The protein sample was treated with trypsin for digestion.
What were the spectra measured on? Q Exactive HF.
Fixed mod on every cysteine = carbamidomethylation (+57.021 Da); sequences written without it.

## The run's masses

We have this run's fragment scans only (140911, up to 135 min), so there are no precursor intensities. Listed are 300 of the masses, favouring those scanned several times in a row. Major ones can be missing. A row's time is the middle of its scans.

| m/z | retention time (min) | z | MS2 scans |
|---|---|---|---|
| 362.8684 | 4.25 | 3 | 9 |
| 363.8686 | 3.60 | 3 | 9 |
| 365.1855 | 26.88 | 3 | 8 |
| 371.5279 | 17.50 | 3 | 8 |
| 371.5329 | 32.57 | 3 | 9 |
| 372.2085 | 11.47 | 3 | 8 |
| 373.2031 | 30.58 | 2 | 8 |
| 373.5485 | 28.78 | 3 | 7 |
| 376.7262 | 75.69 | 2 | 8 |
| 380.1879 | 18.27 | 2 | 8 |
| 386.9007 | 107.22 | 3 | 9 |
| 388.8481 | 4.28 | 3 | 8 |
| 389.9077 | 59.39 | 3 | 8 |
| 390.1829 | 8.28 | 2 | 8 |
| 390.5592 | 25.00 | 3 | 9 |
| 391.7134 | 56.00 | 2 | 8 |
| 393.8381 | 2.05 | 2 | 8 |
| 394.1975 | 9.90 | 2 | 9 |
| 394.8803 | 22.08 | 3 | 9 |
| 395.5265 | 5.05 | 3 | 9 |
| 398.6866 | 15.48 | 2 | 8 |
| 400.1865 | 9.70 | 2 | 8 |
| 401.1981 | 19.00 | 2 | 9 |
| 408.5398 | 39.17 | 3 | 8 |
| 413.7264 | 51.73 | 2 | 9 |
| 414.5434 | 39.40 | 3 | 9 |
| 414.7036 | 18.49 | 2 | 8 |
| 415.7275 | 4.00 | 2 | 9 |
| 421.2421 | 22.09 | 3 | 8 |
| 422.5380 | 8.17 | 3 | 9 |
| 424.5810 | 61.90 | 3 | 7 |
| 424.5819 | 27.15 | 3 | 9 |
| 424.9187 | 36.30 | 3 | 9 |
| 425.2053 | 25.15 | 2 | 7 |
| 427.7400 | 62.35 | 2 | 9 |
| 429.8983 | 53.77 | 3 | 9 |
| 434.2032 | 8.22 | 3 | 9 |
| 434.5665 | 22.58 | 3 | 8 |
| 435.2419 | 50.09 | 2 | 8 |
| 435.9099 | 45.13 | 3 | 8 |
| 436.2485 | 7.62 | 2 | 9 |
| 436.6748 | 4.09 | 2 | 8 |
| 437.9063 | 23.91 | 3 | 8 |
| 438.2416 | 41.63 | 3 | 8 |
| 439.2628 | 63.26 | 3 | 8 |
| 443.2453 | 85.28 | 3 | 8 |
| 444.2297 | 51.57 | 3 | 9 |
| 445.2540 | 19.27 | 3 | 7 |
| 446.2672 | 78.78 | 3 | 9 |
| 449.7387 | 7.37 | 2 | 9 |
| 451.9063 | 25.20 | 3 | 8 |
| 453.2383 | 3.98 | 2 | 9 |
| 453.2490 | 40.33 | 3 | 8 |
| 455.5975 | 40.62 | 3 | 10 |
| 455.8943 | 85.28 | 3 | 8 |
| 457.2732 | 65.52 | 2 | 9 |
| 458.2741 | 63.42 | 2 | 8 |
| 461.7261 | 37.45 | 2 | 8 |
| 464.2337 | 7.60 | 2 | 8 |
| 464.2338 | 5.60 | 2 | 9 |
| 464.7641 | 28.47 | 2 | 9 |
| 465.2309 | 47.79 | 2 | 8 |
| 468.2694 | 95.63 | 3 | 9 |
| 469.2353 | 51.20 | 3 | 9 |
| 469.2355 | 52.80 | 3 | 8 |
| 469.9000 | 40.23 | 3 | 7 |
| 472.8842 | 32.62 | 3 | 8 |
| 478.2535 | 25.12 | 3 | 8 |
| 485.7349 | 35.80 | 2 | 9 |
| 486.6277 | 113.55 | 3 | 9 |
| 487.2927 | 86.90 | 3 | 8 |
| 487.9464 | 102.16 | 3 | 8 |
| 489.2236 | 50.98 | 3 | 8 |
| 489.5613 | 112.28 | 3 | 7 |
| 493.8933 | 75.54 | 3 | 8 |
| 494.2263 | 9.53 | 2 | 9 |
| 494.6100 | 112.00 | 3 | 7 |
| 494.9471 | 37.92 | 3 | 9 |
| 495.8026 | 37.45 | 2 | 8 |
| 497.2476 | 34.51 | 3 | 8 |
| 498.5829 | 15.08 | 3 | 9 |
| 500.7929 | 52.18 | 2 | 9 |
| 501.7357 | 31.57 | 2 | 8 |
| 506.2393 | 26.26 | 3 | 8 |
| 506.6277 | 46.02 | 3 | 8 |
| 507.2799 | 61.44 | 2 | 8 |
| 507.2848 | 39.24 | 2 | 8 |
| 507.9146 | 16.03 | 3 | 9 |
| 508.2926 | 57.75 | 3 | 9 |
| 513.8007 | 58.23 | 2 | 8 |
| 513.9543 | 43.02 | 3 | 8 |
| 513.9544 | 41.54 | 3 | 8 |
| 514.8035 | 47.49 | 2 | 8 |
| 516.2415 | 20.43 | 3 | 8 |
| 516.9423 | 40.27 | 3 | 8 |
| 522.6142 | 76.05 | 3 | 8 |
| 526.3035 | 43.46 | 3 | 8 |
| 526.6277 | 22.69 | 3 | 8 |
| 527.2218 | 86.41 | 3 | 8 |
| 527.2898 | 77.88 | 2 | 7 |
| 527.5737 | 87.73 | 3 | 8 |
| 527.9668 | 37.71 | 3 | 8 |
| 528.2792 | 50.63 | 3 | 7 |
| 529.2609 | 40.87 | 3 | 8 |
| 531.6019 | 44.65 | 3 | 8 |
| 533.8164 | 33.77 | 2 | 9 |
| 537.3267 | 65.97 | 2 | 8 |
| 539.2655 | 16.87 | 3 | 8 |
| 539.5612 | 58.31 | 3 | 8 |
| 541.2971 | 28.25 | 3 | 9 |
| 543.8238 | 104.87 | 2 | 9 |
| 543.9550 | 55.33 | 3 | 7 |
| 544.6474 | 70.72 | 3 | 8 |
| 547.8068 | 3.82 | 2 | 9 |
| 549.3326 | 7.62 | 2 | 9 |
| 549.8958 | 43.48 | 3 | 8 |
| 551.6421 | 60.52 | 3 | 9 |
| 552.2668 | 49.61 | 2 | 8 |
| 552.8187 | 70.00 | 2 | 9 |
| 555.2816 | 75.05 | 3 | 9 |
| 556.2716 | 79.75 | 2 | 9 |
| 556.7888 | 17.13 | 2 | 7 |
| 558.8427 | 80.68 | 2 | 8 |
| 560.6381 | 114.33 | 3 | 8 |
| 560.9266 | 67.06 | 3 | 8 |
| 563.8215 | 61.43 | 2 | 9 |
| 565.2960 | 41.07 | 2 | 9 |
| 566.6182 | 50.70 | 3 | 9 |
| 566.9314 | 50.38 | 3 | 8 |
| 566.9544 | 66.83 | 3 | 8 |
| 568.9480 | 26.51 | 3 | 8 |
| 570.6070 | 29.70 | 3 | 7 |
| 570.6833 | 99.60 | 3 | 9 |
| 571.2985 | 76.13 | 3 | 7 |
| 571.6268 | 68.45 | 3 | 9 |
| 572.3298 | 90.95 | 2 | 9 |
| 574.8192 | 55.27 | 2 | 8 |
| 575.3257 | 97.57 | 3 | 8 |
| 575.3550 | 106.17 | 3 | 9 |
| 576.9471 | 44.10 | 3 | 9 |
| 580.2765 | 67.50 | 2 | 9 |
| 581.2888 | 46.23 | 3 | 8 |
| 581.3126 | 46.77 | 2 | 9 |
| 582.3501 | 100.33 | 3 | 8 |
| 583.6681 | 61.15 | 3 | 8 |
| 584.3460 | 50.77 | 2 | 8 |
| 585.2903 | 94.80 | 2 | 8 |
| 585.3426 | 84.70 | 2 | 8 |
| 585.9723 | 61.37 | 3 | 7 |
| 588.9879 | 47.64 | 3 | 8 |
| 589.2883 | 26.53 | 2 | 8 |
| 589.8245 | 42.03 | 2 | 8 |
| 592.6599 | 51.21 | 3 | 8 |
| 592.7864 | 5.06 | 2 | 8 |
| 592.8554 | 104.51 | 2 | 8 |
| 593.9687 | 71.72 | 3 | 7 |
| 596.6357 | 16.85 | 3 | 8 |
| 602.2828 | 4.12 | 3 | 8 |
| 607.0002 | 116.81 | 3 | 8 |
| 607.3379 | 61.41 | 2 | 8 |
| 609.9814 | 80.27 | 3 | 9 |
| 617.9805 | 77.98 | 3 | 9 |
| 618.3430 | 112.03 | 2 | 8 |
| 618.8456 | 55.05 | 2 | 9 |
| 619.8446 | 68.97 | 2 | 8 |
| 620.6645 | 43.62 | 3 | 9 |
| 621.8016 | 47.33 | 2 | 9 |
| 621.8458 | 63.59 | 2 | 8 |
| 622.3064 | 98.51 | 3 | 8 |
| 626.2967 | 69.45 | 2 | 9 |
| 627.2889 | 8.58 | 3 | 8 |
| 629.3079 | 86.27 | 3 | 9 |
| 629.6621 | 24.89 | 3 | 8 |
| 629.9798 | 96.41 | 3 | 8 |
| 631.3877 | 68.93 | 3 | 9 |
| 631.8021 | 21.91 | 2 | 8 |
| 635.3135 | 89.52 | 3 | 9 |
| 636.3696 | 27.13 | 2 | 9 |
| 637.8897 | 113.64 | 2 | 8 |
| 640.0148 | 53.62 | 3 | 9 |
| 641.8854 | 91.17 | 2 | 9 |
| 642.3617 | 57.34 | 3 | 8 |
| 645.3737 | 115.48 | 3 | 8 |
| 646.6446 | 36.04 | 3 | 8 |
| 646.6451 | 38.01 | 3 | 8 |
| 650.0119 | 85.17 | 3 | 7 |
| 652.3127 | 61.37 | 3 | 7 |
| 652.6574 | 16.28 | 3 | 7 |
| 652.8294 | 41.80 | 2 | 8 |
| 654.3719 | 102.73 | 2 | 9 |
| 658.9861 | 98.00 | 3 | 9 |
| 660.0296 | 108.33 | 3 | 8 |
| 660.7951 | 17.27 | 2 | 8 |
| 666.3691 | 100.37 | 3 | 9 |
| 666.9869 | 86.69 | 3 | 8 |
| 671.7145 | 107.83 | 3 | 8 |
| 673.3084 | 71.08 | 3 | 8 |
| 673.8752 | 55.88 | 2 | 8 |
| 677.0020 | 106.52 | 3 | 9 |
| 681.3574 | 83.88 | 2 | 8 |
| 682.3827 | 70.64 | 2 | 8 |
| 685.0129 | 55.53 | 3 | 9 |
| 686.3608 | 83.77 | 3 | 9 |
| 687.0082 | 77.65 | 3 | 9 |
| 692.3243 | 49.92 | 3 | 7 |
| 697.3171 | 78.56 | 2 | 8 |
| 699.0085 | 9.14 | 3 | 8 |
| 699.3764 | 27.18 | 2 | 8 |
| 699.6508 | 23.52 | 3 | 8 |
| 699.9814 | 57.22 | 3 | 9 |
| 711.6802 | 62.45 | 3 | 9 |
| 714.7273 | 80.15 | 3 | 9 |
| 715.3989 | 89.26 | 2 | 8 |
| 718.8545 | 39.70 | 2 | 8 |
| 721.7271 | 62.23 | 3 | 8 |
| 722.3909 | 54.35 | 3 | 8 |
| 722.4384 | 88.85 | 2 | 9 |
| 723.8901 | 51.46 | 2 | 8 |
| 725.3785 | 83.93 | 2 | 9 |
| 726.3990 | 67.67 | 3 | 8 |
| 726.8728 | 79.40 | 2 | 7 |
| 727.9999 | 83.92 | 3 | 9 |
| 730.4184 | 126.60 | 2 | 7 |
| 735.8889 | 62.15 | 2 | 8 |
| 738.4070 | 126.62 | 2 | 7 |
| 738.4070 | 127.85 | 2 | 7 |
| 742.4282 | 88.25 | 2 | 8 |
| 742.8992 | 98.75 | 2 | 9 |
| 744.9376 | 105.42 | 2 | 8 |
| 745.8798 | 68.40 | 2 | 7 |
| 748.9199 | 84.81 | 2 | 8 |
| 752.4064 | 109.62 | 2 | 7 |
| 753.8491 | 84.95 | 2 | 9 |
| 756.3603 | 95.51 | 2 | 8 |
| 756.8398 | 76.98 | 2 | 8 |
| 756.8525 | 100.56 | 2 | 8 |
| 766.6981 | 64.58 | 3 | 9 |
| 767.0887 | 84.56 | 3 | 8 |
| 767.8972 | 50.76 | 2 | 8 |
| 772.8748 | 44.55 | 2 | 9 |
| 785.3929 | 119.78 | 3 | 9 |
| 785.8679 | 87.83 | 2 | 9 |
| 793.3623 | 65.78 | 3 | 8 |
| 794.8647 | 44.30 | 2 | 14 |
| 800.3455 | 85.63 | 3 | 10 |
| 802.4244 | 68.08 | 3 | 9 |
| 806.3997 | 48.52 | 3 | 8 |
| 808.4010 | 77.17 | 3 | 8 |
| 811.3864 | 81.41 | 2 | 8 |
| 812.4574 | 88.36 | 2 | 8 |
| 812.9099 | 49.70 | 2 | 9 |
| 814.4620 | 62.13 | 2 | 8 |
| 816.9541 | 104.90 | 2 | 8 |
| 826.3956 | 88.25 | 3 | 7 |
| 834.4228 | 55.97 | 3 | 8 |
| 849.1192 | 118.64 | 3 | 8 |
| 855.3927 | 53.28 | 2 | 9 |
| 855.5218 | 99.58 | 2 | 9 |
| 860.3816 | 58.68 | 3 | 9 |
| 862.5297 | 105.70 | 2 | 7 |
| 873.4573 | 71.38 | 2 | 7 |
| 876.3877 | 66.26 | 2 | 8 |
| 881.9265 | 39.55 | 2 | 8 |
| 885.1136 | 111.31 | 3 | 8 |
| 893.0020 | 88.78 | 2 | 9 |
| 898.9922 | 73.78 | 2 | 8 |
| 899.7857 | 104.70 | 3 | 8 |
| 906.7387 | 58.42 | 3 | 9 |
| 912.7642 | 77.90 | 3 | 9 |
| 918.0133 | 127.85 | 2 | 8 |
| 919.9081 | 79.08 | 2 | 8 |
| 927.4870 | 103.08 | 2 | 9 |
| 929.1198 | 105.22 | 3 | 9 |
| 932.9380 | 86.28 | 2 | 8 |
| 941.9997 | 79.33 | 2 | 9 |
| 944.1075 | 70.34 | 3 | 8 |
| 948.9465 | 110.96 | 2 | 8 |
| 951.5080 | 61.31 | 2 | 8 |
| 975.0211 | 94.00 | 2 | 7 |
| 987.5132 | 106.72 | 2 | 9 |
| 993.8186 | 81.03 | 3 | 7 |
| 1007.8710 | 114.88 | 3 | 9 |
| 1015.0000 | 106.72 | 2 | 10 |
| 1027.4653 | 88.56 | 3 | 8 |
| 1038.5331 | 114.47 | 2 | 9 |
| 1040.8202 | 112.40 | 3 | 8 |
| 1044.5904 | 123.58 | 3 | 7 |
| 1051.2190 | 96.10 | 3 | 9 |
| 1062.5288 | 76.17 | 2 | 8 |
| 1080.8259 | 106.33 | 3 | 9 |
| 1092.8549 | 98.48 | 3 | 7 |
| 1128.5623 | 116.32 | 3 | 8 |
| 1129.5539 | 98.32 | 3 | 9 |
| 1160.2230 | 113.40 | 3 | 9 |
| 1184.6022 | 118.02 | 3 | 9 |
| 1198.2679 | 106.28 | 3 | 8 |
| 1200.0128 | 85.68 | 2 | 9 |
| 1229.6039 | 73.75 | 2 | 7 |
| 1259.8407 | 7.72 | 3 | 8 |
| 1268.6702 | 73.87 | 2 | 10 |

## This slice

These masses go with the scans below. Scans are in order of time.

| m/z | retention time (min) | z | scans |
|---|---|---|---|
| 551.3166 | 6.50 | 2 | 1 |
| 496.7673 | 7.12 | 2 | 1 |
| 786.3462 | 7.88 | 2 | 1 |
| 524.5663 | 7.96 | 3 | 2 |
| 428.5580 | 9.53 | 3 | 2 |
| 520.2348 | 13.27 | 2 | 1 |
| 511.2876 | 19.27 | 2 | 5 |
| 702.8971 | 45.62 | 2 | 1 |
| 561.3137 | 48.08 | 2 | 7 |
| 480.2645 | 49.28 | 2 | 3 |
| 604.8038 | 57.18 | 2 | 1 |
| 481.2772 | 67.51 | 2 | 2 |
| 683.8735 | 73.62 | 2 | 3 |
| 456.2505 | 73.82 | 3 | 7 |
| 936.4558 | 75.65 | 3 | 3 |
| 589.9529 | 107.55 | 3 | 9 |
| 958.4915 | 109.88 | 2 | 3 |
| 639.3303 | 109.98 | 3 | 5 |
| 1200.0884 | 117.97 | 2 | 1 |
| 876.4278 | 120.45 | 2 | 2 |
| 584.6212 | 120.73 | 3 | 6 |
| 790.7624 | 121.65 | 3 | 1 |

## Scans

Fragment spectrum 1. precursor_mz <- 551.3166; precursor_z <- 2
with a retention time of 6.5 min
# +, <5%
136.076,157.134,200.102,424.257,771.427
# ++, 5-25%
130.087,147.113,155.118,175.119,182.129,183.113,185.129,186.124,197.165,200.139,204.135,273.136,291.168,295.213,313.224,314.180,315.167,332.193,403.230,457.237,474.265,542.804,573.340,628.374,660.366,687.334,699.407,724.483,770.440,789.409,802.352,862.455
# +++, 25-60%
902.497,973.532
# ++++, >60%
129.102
Candidate sequences: {"KAIESVAAQGK": "near certain, 99%"}
Assignments: 129.102: y1-H2O, 130.087: y1-NH3, 147.113: y1, 157.134: int(AI-CO), 182.129: b2-H2O, 183.113: b2-NH3, 185.129: int(AI), 186.124: y2-H2O, 200.102: int(AQ), 200.139: b2, 204.135: y2, 295.213: b3-H2O, 313.224: b3, 314.180: y3-H2O, 315.167: y3-NH3, 332.193: y3, 403.230: y4, 424.257: b4-H2O, 457.237: y5-NH3, 474.265: y5, 542.804: p-NH3(2+), 573.340: y6, 628.374: b6, 660.366: y7, 699.407: b7, 770.440: b8, 789.409: y8, 902.497: y9, 973.532: y10

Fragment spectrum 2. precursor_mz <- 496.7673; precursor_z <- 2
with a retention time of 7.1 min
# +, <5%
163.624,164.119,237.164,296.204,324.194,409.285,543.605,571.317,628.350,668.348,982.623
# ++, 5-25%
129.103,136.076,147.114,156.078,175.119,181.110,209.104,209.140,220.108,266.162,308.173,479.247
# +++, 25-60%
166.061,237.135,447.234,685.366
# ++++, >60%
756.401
Candidate sequences: {"VHAGGPGLER": "near certain, 99%"}
Assignments: 175.119: y1, 181.110: int(HA-CO), 209.104: int(HA), 209.140: a2, 237.135: b2, 308.173: b3, 447.234: y9(2+), 571.317: y5, 628.350: y6, 685.366: y7, 756.401: y8

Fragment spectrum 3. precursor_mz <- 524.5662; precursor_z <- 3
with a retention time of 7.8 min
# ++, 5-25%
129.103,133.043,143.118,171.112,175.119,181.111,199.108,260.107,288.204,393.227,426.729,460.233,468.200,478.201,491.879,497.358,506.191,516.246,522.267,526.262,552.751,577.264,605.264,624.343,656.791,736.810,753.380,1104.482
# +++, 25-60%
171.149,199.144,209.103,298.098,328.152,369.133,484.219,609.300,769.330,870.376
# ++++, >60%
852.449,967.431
Candidate sequences: {"VCHAHPTCSEAFR": "near certain, 99%"}
Assignments: 133.043: imm(C(cam)), 171.112: int(PT-CO), 175.119: y1, 199.108: int(PT), 209.103: int(HA), 260.107: b2, 298.098: int(CH), 369.133: int(CHA), 393.227: y3, 468.200: b4, 484.219: y8(2+), 506.191: int(CHAH), 522.267: y4, 552.751: y9(2+), 577.264: a5, 605.264: b5, 609.300: y5, 656.791: y11(2+), 736.810: y12(2+), 769.330: y6, 870.376: y7, 967.431: y8, 1104.482: y9

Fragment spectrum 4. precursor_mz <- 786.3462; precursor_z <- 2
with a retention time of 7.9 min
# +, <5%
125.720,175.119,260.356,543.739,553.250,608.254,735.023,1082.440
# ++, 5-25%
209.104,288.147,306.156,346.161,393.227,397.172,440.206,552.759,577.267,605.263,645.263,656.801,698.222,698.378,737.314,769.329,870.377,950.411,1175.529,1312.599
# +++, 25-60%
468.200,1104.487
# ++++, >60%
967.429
The same neutral mass as scan 3, at another charge and at about the same time. Shared peaks include that scan's b5, y1, y3, y6, y7, y8, y9 and y11(2+).
Candidate sequences: {"VCHAHPTCSEAFR": "near certain, 99%"}
Assignments: 175.119: y1, 209.104: int(HA), 306.156: int(AHP), 346.161: int(HAH), 393.227: y3, 397.172: b3, 440.206: a4, 468.200: b4, 543.739: y9-H2O(2+), 577.267: a5, 605.263: b5, 656.801: y11(2+), 769.329: y6, 870.377: y7, 950.411: y8-NH3, 967.429: y8, 1104.487: y9, 1175.529: y10, 1312.599: y11

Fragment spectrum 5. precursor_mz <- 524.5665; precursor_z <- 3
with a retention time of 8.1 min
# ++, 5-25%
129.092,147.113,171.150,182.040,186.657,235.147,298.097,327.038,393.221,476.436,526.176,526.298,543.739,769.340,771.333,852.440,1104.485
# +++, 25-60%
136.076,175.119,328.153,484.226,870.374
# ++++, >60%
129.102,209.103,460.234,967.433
The same neutral mass as scan 4, in a different charge state and at about the same time. Shared peaks include that scan's y1, y3, y6, y7, y8 and y9.
Candidate sequences: {"VCHAHPTCSEAFR": "near certain, 99%"}
Assignments: 175.119: y1, 393.221: y3, 484.226: y8(2+), 543.739: y9-H2O(2+), 769.340: y6, 870.374: y7, 967.433: y8, 1104.485: y9

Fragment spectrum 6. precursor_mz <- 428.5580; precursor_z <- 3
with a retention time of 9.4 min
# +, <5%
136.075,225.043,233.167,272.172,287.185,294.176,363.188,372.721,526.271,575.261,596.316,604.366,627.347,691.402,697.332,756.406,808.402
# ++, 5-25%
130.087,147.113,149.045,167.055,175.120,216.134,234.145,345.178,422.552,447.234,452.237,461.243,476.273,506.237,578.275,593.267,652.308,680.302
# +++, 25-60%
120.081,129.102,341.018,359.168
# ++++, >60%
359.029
Candidate sequences: {"RSDFSSKLESK": "near certain, 99%"}
Assignments: 120.081: imm(F), 129.102: y1-H2O, 130.087: y1-NH3, 147.113: y1, 216.134: y2-H2O, 234.145: y2, 294.176: y5-NH3(2+), 345.178: y3-H2O, 359.168: b3, 363.188: y3, 422.552: p-H2O(3+), 452.237: b8-H2O(2+), 461.243: b8(2+), 476.273: y4, 506.237: b4, 575.261: b5-H2O, 593.267: b5, 604.366: y5, 652.308: a6, 680.302: b6, 691.402: y6, 808.402: b7

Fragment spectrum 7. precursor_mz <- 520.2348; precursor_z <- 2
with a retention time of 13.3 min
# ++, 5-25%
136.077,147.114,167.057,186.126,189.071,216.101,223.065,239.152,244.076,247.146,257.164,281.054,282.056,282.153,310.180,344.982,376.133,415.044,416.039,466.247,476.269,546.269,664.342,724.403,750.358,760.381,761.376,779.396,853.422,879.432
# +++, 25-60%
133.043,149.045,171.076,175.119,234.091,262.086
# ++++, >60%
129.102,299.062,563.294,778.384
Candidate sequences: {"CTNTPGSFR": "near certain, 99%"}
Assignments: 133.043: a1, 175.119: y1, 234.091: a2, 244.076: b2-H2O, 262.086: b2, 282.153: y5(2+), 376.133: b3, 546.269: y5-NH3, 563.294: y5, 664.342: y6, 760.381: y7-H2O, 778.384: y7, 879.432: y8

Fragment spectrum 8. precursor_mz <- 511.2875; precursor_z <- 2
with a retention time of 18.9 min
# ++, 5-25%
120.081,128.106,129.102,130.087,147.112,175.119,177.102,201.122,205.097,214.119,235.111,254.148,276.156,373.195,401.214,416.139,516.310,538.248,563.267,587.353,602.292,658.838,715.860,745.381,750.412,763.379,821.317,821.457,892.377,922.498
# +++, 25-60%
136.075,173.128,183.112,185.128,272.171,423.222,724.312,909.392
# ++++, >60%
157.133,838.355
Candidate sequences: {"VTAYAAAQVK": "near certain, 99%"}
Assignments: 129.102: y1-H2O, 130.087: y1-NH3, 136.075: imm(Y), 147.112: y1, 173.128: a2, 183.112: b2-H2O, 201.122: b2, 214.119: int(AAA), 254.148: b3-H2O, 516.310: y5, 587.353: y6, 750.412: y7, 821.457: y8, 922.498: y9

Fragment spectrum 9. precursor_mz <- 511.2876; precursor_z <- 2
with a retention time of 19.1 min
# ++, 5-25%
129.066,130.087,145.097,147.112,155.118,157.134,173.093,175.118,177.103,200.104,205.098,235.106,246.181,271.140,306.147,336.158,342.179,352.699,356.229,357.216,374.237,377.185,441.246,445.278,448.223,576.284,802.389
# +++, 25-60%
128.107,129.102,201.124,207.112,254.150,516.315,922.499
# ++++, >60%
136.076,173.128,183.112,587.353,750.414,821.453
The same precursor as scan 8 and at about the same time. The peaks in common include scan 8's b2, y1, y5, y6, y7, y8 and y9.
Candidate sequences: {"VTAYAAAQVK": "near certain, 99%"}
Assignments: 129.102: y1-H2O, 130.087: y1-NH3, 136.076: imm(Y), 145.097: int(TA-CO), 147.112: y1, 173.093: int(TA), 173.128: a2, 183.112: b2-H2O, 200.104: int(AQ), 201.124: b2, 207.112: int(AY-CO), 235.106: int(AY), 246.181: y2, 254.150: b3-H2O, 271.140: int(AAQ), 306.147: int(AYA), 336.158: int(TAY), 342.179: int(AAAQ), 356.229: y3-H2O, 357.216: y3-NH3, 374.237: y3, 377.185: int(AYAA), 445.278: y4, 516.315: y5, 587.353: y6, 750.414: y7, 821.453: y8, 922.499: y9

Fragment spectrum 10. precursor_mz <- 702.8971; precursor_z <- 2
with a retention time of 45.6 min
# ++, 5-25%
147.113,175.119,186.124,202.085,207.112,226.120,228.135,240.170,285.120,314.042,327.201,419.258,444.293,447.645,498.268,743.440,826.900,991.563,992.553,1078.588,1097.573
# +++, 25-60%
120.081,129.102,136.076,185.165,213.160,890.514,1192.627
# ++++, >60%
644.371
Candidate sequences: {"VLNSTFVPQSGKK": "near certain, 99%"}
Assignments: 120.081: imm(F), 129.102: y1-H2O, 147.113: y1, 185.165: a2, 186.124: int(GK), 213.160: b2, 226.120: int(PQ), 228.135: int(LN), 327.201: b3, 419.258: y4, 498.268: int(PQSGK), 644.371: y6, 743.440: y7, 890.514: y8, 991.563: y9, 1078.588: y10, 1192.627: y11

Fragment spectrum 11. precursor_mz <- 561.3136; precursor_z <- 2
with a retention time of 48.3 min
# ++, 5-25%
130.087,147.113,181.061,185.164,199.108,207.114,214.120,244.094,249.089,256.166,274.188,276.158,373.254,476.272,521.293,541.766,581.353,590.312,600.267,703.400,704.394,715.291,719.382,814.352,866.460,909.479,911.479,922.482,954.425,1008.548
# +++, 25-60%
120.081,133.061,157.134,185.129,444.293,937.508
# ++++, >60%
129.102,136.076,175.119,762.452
Candidate sequences: {"LAAYINSIEK": "near certain, 99%"}
Assignments: 129.102: y1-H2O, 130.087: y1-NH3, 136.076: imm(Y), 147.113: y1, 157.134: a2, 185.129: b2, 256.166: b3, 276.158: y2, 476.272: y4, 590.312: y5, 703.400: y6, 866.460: y7, 937.508: y8, 1008.548: y9

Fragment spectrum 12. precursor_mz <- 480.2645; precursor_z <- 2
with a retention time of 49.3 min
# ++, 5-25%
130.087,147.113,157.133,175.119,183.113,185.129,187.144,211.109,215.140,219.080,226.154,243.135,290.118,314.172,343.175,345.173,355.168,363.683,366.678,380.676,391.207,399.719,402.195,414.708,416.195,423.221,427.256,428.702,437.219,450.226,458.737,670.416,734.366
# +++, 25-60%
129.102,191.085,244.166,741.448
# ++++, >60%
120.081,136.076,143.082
Candidate sequences: {"SMALELAPK": "near certain, 99%"}
Assignments: 129.102: y1-H2O, 130.087: y1-NH3, 147.113: y1, 191.085: a2, 219.080: b2, 226.154: y2-H2O, 244.166: y2, 290.118: b3, 314.172: int(ALE), 427.256: int(ALEL), 670.416: y6, 741.448: y7

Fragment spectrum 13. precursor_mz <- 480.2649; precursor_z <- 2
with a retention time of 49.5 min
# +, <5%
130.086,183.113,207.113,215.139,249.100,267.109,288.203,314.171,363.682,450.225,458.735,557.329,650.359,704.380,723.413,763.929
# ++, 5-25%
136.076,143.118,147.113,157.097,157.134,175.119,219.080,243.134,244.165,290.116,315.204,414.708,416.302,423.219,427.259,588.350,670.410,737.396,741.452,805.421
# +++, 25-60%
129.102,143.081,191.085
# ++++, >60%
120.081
Same precursor as scan 12 and at about the same time. Recurring here: scan 12's b2, b3, y1, y2, y6 and y7.
Candidate sequences: {"SMALELAPK": "near certain, 99%"}
Assignments: 129.102: y1-H2O, 130.086: y1-NH3, 147.113: y1, 191.085: a2, 219.080: b2, 244.165: y2, 290.116: b3, 314.171: int(ALE), 315.204: y3, 427.259: int(ALEL), 557.329: y5, 670.410: y6, 741.452: y7

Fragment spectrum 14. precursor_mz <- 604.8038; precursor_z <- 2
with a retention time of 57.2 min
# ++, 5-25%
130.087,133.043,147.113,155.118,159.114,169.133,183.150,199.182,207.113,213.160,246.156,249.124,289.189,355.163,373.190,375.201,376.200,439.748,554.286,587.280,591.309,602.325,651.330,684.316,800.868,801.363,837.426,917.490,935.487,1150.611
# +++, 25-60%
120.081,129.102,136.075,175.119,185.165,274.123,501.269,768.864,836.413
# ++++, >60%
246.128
Candidate sequences: {"CLVSFTPDAAK": "very likely, 95%"}
Assignments: 120.081: imm(F), 129.102: y1-H2O, 130.087: y1-NH3, 133.043: a1, 147.113: y1, 185.165: int(LV-CO), 213.160: int(LV), 246.128: a2, 249.124: int(FT), 274.123: b2, 289.189: y3, 355.163: int(PDAA), 373.190: b3, 375.201: y7(2+), 501.269: y5, 602.325: y6, 836.413: y8, 917.490: y9-H2O, 935.487: y9

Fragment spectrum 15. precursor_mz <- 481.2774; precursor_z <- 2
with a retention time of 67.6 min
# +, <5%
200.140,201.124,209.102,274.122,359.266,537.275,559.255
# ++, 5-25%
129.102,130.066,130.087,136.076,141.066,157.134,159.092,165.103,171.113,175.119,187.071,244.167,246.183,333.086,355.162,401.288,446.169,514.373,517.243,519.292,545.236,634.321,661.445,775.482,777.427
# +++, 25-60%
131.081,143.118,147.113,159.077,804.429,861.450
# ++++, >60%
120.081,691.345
Candidate sequences: {"ADNFIILR": "very likely, 90%"}
Assignments: 120.081: imm(F), 159.077: a2, 175.119: y1, 187.071: b2, 401.288: y3, 514.373: y4, 661.445: y5, 775.482: y6

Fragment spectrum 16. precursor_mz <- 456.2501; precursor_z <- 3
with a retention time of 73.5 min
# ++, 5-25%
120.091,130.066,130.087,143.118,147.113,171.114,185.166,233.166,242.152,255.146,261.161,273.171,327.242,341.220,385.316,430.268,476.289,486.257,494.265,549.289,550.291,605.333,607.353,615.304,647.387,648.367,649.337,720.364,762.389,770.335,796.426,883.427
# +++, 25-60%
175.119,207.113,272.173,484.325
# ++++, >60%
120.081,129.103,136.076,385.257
Candidate sequences: {"SFKIEDYVLPR": "near certain, 99%"}
Assignments: 120.081: imm(F), 136.076: imm(Y), 175.119: y1, 207.113: a2, 255.146: y2-NH3, 272.173: y2, 385.257: y3, 476.289: b4, 484.325: y4, 486.257: int(KIED), 494.265: y8-NH3(2+), 605.333: b5, 647.387: y5, 720.364: b6, 883.427: b7

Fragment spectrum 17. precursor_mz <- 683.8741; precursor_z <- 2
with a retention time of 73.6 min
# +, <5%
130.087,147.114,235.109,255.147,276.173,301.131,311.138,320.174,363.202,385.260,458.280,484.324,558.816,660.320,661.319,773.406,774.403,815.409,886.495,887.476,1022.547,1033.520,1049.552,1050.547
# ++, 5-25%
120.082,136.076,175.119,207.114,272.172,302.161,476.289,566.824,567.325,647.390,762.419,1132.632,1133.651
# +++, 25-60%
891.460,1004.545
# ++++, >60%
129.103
Same neutral mass as scan 16, at another charge and at about the same time. Shared peaks include scan 16's b4, y1, y2, y3, y4 and y5.
Candidate sequences: {"SFKIEDYVLPR": "near certain, 99%"}
Assignments: 120.082: imm(F), 136.076: imm(Y), 175.119: y1, 207.114: a2, 235.109: b2, 255.147: y2-NH3, 272.172: y2, 276.173: int(FK), 363.202: b3, 385.260: y3, 458.280: b4-H2O, 476.289: b4, 484.324: y4, 566.824: y9(2+), 567.325: y9(2+) 13C, 647.390: y5, 762.419: y6, 891.460: y7, 1004.545: y8, 1132.632: y9

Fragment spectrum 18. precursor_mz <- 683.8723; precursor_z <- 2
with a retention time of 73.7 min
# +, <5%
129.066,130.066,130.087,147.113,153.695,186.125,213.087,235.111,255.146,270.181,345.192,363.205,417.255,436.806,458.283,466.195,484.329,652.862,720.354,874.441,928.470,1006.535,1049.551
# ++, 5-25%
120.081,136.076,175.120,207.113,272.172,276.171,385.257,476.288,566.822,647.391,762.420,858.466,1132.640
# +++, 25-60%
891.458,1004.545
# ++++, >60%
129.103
Same neutral mass as scan 16, at another charge and at about the same time. Recurring here: scan 16's b4, b6, y1, y2, y3, y4 and y5.
Candidate sequences: {"SFKIEDYVLPR": "near certain, 99%"}
Assignments: 120.081: imm(F), 136.076: imm(Y), 175.120: y1, 207.113: a2, 235.111: b2, 255.146: y2-NH3, 272.172: y2, 276.171: int(FK), 345.192: b3-H2O, 363.205: b3, 385.257: y3, 458.283: b4-H2O, 476.288: b4, 484.329: y4, 566.822: y9(2+), 647.391: y5, 720.354: b6, 762.420: y6, 874.441: y7-NH3, 891.458: y7, 1004.545: y8, 1132.640: y9

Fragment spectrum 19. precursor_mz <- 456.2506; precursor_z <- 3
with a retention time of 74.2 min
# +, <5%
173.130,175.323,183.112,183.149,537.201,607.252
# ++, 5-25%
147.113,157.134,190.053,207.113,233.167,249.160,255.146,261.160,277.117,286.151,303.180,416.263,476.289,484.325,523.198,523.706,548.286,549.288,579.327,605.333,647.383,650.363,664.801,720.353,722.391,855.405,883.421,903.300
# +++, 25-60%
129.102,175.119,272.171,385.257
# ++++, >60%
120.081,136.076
Same neutral mass as scan 18, in a different charge state and at about the same time. Recurring here: that scan's b4, b6, y1, y2, y3, y4 and y5.
Candidate sequences: {"SFKIEDYVLPR": "near certain, 99%"}
Assignments: 120.081: imm(F), 136.076: imm(Y), 175.119: y1, 207.113: a2, 255.146: y2-NH3, 272.171: y2, 385.257: y3, 476.289: b4, 484.325: y4, 548.286: b9(2+), 605.333: b5, 647.383: y5, 720.353: b6, 883.421: b7

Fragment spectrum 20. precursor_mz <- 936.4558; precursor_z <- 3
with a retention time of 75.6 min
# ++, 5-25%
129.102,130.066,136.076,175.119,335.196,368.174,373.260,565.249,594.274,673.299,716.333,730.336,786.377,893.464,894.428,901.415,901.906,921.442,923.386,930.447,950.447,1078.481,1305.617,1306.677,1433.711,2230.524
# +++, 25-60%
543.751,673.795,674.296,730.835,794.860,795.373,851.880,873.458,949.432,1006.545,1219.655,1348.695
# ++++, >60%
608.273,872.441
Candidate sequences: {"TREGNDLYHEMIEGGVISLKDDTSK": "near certain, 99%"}
Assignments: 129.102: y1-H2O, 136.076: imm(Y), 335.196: y3, 543.751: b9(2+), 565.249: y5, 608.273: b10(2+), 673.299: b6, 673.795: b11(2+), 674.296: b11(2+) 13C, 730.336: b12(2+), 730.835: b12(2+) 13C, 786.377: b7, 794.860: b13(2+), 851.880: b15(2+), 893.464: y8, 901.415: b16(2+), 921.442: y17-NH3(2+), 930.447: p-H2O(3+), 949.432: b8, 1006.545: y9, 1219.655: y12, 1348.695: y13

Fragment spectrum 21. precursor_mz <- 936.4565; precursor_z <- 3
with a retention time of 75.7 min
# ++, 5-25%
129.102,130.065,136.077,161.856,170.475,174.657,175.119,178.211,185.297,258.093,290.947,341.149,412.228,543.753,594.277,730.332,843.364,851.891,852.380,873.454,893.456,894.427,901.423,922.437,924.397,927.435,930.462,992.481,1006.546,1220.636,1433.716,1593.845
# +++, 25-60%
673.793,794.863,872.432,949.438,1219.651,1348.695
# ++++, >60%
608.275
Same precursor as scan 20 and at about the same time. Recurring here: scan 20's b12(2+), b13(2+), b15(2+), b16(2+), y8, y9, y12 and y13.
Candidate sequences: {"TREGNDLYHEMIEGGVISLKDDTSK": "very likely, 90%"}
Assignments: 129.102: y1-H2O, 136.077: imm(Y), 543.753: b9(2+), 608.275: b10(2+), 673.793: b11(2+), 730.332: b12(2+), 794.863: b13(2+), 843.364: b15-NH3(2+), 851.891: b15(2+), 893.456: y8, 901.423: b16(2+), 930.462: p-H2O(3+), 949.438: b8, 992.481: b18-H2O(2+), 1006.546: y9, 1219.651: y12, 1348.695: y13

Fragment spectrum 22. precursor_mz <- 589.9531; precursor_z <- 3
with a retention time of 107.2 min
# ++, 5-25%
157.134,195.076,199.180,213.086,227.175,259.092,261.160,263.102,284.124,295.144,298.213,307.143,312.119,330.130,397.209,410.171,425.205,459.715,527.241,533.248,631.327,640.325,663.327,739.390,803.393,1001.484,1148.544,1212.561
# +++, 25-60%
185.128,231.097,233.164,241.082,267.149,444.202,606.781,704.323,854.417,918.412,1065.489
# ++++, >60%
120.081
Candidate sequences: {"EEALILFDVFM[Oxidation]HCK": "likely, 80%", "EEALIFLDVFM[Oxidation]HCK": "long shot, 5%"}
Assignments for the leading candidate: 120.081: imm(F), 231.097: a2, 241.082: b2-H2O, 259.092: b2, 298.213: int(ALI), 307.143: y2, 312.119: b3-H2O, 330.130: b3, 425.205: b4-H2O, 444.202: y3, 527.241: y4-CH4SO, 606.781: y9(2+), 631.327: y10-CH4SO(2+), 663.327: y10(2+), 1212.561: y9

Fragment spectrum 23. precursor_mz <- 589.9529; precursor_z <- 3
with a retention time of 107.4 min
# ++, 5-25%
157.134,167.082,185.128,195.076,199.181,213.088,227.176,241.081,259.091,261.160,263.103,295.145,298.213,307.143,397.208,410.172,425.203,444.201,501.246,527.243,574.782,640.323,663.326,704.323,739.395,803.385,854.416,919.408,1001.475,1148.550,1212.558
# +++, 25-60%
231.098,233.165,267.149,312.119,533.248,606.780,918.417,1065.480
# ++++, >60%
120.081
Candidate sequences: {"EEALILFDVFM[Oxidation]HCK": "very likely, 85%"}
Assignments: 120.081: imm(F), 231.098: a2, 241.081: b2-H2O, 259.091: b2, 298.213: int(ALI), 307.143: y2, 312.119: b3-H2O, 425.203: b4-H2O, 444.201: y3, 527.243: y4-CH4SO, 574.782: y9-CH4SO(2+), 606.780: y9(2+), 663.326: y10(2+), 1148.550: y9-CH4SO, 1212.558: y9

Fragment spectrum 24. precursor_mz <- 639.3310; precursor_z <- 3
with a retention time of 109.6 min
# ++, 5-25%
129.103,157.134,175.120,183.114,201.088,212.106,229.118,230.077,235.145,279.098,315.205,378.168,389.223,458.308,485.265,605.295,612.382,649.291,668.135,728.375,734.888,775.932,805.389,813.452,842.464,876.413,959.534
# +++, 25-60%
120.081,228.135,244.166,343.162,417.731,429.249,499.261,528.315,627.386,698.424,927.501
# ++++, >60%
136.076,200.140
Candidate sequences: {"NIDYVAEAINDAVLNGPK": "near certain, 99%"}
Assignments: 129.103: y1-H2O, 136.076: imm(Y), 200.140: a2, 201.088: int(AE), 228.135: b2, 229.118: int(ID), 230.077: int(ND), 244.166: y2, 279.098: int(DY), 343.162: b3, 378.168: int(DYV), 528.315: y5, 605.295: b5, 627.386: y6, 698.424: y7, 813.452: y8, 876.413: b8, 927.501: y9

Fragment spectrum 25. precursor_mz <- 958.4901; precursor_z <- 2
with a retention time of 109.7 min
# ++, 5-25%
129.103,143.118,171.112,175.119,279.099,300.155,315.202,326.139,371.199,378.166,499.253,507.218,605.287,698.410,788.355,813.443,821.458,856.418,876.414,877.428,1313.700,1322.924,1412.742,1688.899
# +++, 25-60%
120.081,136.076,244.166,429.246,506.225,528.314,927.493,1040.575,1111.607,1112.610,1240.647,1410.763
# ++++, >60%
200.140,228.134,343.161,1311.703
The same neutral mass as scan 24, in a different charge state and at about the same time. Shared peaks include that scan's b3, b5, b8, y2, y5, y7, y8 and y9.
Candidate sequences: {"NIDYVAEAINDAVLNGPK": "near certain, 99%"}
Assignments: 129.103: y1-H2O, 136.076: imm(Y), 143.118: int(VA-CO), 171.112: int(VA), 200.140: a2, 228.134: b2, 244.166: y2, 279.099: int(DY), 300.155: int(VAE), 326.139: b3-NH3, 343.161: b3, 378.166: int(DYV), 506.225: b4, 528.314: y5, 605.287: b5, 698.410: y7, 788.355: b7-NH3, 813.443: y8, 876.414: b8, 927.493: y9, 1040.575: y10, 1111.607: y11, 1112.610: y11 13C, 1240.647: y12, 1311.703: y13, 1410.763: y14

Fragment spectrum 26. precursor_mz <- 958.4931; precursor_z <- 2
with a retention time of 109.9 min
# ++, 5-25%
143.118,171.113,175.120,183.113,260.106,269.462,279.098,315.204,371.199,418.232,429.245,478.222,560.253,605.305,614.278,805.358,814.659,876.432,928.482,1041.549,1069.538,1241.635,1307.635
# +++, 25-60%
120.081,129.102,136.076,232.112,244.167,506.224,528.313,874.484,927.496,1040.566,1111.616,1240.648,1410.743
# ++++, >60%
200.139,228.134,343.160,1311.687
The same neutral mass as scan 24, in a different charge state and at about the same time. Shared peaks include that scan's b2, b3, b5, y2, y5 and y9.
Candidate sequences: {"NIDYVAEAINDAVLNGPK": "near certain, 99%"}
Assignments: 129.102: y1-H2O, 136.076: imm(Y), 143.118: int(VA-CO), 171.113: int(VA), 200.139: a2, 228.134: b2, 244.167: y2, 279.098: int(DY), 343.160: b3, 506.224: b4, 528.313: y5, 605.305: b5, 805.358: b7, 927.496: y9, 1040.566: y10, 1111.616: y11, 1240.648: y12, 1311.687: y13, 1410.743: y14

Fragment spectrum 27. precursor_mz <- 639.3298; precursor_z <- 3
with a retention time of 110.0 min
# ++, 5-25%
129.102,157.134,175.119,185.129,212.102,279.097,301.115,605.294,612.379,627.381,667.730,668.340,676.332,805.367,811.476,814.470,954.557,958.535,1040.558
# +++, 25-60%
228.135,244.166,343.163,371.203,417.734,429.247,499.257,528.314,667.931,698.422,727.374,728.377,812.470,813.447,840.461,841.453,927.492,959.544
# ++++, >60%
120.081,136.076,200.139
Same neutral mass as scan 25, at another charge and at about the same time. Shared peaks include that scan's b2, b3, b5, y2, y5, y7, y8 and y9.
Candidate sequences: {"NIDYVAEAINDAVLNGPK": "near certain, 99%"}
Assignments: 129.102: y1-H2O, 136.076: imm(Y), 157.134: int(AI-CO), 185.129: int(AI), 200.139: a2, 228.135: b2, 244.166: y2, 279.097: int(DY), 301.115: int(NDA), 343.163: b3, 528.314: y5, 605.294: b5, 627.381: y6, 676.332: b6, 698.422: y7, 805.367: b7, 813.447: y8, 927.492: y9

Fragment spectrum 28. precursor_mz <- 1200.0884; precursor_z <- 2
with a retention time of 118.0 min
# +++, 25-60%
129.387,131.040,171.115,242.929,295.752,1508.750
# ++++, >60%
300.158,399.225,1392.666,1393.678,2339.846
Candidate sequences: {"GLEVVYMVDPIDEYCVQQLK picked at isotope +1": "toss-up, 60%"}
Assignments: 171.115: b2, 300.158: b3, 399.225: b4, 1392.666: y11, 1393.678: y11 13C

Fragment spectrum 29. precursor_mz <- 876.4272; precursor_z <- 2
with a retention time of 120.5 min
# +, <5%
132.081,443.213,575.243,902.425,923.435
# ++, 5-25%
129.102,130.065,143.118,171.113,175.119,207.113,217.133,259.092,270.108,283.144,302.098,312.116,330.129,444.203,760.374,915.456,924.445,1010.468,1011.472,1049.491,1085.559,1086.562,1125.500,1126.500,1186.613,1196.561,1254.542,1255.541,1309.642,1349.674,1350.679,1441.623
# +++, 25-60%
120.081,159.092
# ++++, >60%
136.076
Compared with scan 23, this peptide measures about 16.00 Da lighter. Shared peaks include that scan's b2 and y3. Moved by the same mass: scan 23's y9 to 1196.561.
Candidate sequences: {"EEALILFDVFMHCK": "very likely, 90%"}
Assignments: 120.081: imm(F), 129.102: y1-H2O, 259.092: b2, 312.116: b3-H2O, 330.129: b3, 443.213: b4, 444.203: y3, 575.243: y4, 1196.561: y9, 1309.642: y10

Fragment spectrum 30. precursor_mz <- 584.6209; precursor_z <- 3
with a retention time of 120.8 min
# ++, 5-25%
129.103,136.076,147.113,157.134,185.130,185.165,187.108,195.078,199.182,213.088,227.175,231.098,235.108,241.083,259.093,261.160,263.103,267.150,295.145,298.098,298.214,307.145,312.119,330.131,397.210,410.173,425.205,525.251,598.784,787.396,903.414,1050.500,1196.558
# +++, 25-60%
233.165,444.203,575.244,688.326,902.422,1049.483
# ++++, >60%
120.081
Same neutral mass as scan 29, at another charge and at about the same time. Shared peaks include that scan's b2, b3, y3, y4 and y9.
Candidate sequences: {"EEALILFDVFMHCK": "very likely, 90%", "EEALIFLDVFMHCK": "long shot, 5%"}
Assignments for the leading candidate: 120.081: imm(F), 129.103: y1-H2O, 147.113: y1, 157.134: int(AL-CO), 185.130: int(AL), 199.182: int(LI-CO), 227.175: int(LI), 231.098: a2, 233.165: int(LF-CO), 235.108: int(FD-CO), 241.083: b2-H2O, 259.093: b2, 261.160: int(LF), 263.103: int(FD), 298.098: int(HC), 298.214: int(ALI), 307.145: y2, 312.119: b3-H2O, 330.131: b3, 425.205: b4-H2O, 444.203: y3, 575.244: y4, 598.784: y9(2+), 1196.558: y9

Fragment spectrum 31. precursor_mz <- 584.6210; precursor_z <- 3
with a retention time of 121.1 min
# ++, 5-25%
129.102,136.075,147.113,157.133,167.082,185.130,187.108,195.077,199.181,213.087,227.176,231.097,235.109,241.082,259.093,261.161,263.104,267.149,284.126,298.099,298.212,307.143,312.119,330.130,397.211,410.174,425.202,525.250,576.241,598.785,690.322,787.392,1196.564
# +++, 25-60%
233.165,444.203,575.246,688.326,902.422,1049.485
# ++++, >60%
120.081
The same precursor as scan 30 and at about the same time. Recurring here: that scan's b2, b3, y1, y2, y3, y4, y9 and y9(2+).
Candidate sequences: {"EEALILFDVFMHCK": "very likely, 90%", "EEALIFLDVFMHCK": "long shot, 5%"}
Assignments for the leading candidate: 120.081: imm(F), 129.102: y1-H2O, 147.113: y1, 157.133: int(AL-CO), 185.130: int(AL), 199.181: int(LI-CO), 227.176: int(LI), 231.097: a2, 233.165: int(LF-CO), 235.109: int(FD-CO), 241.082: b2-H2O, 259.093: b2, 261.161: int(LF), 263.104: int(FD), 298.099: int(HC), 298.212: int(ALI), 307.143: y2, 312.119: b3-H2O, 330.130: b3, 425.202: b4-H2O, 444.203: y3, 575.246: y4, 598.785: y9(2+), 1196.564: y9

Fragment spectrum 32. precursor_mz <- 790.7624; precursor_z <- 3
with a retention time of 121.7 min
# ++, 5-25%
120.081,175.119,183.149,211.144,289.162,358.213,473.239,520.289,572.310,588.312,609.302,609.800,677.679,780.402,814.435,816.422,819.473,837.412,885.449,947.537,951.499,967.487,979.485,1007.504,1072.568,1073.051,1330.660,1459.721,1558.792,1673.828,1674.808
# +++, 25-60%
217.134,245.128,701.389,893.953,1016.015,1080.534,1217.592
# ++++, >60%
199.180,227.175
Candidate sequences: {"LILPFLDVELHTYDLGIENR": "near certain, 99%"}
Assignments: 120.081: imm(F), 175.119: y1, 183.149: int(LP-CO), 199.180: a2, 211.144: int(LP), 217.134: int(PF-CO), 227.175: b2, 245.128: int(PF), 289.162: y2, 358.213: int(LPF), 473.239: int(PFLD), 572.310: int(PFLDV), 588.312: y5, 609.302: y10(2+), 609.800: y10(2+) 13C, 677.679: y17(3+), 701.389: y6, 816.422: y7, 837.412: y14(2+), 893.953: y15(2+), 967.487: y16(2+), 979.485: y8, 1007.504: y17-NH3(2+), 1016.015: y17(2+), 1080.534: y9, 1217.592: y10, 1459.721: y12, 1558.792: y13, 1673.828: y14

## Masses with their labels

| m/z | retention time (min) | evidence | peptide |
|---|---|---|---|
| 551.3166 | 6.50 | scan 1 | KAIESVAAQGK |
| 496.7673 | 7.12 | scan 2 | VHAGGPGLER |
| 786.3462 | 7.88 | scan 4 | VCHAHPTCSEAFR |
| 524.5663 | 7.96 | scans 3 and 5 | VCHAHPTCSEAFR |
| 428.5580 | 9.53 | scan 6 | RSDFSSKLESK |
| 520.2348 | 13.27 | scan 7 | CTNTPGSFR |
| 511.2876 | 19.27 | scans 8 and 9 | VTAYAAAQVK |
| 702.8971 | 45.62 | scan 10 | VLNSTFVPQSGKK |
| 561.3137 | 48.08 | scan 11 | LAAYINSIEK |
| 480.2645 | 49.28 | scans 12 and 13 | SMALELAPK |
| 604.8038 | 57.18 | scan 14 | CLVSFTPDAAK |
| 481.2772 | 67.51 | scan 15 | ADNFIILR |
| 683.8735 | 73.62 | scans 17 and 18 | SFKIEDYVLPR |
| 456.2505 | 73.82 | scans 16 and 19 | SFKIEDYVLPR |
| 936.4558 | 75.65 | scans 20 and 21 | TREGNDLYHEMIEGGVISLKDDTSK |
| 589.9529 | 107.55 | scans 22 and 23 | EEALILFDVFM[Oxidation]HCK |
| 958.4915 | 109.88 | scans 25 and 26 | NIDYVAEAINDAVLNGPK |
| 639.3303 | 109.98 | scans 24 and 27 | NIDYVAEAINDAVLNGPK |
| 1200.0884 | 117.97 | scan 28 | GLEVVYMVDPIDEYCVQQLK picked at isotope +1 (uncertain) |
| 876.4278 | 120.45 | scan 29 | EEALILFDVFMHCK |
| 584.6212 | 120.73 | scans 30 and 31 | EEALILFDVFMHCK |
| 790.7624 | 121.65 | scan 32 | LILPFLDVELHTYDLGIENR |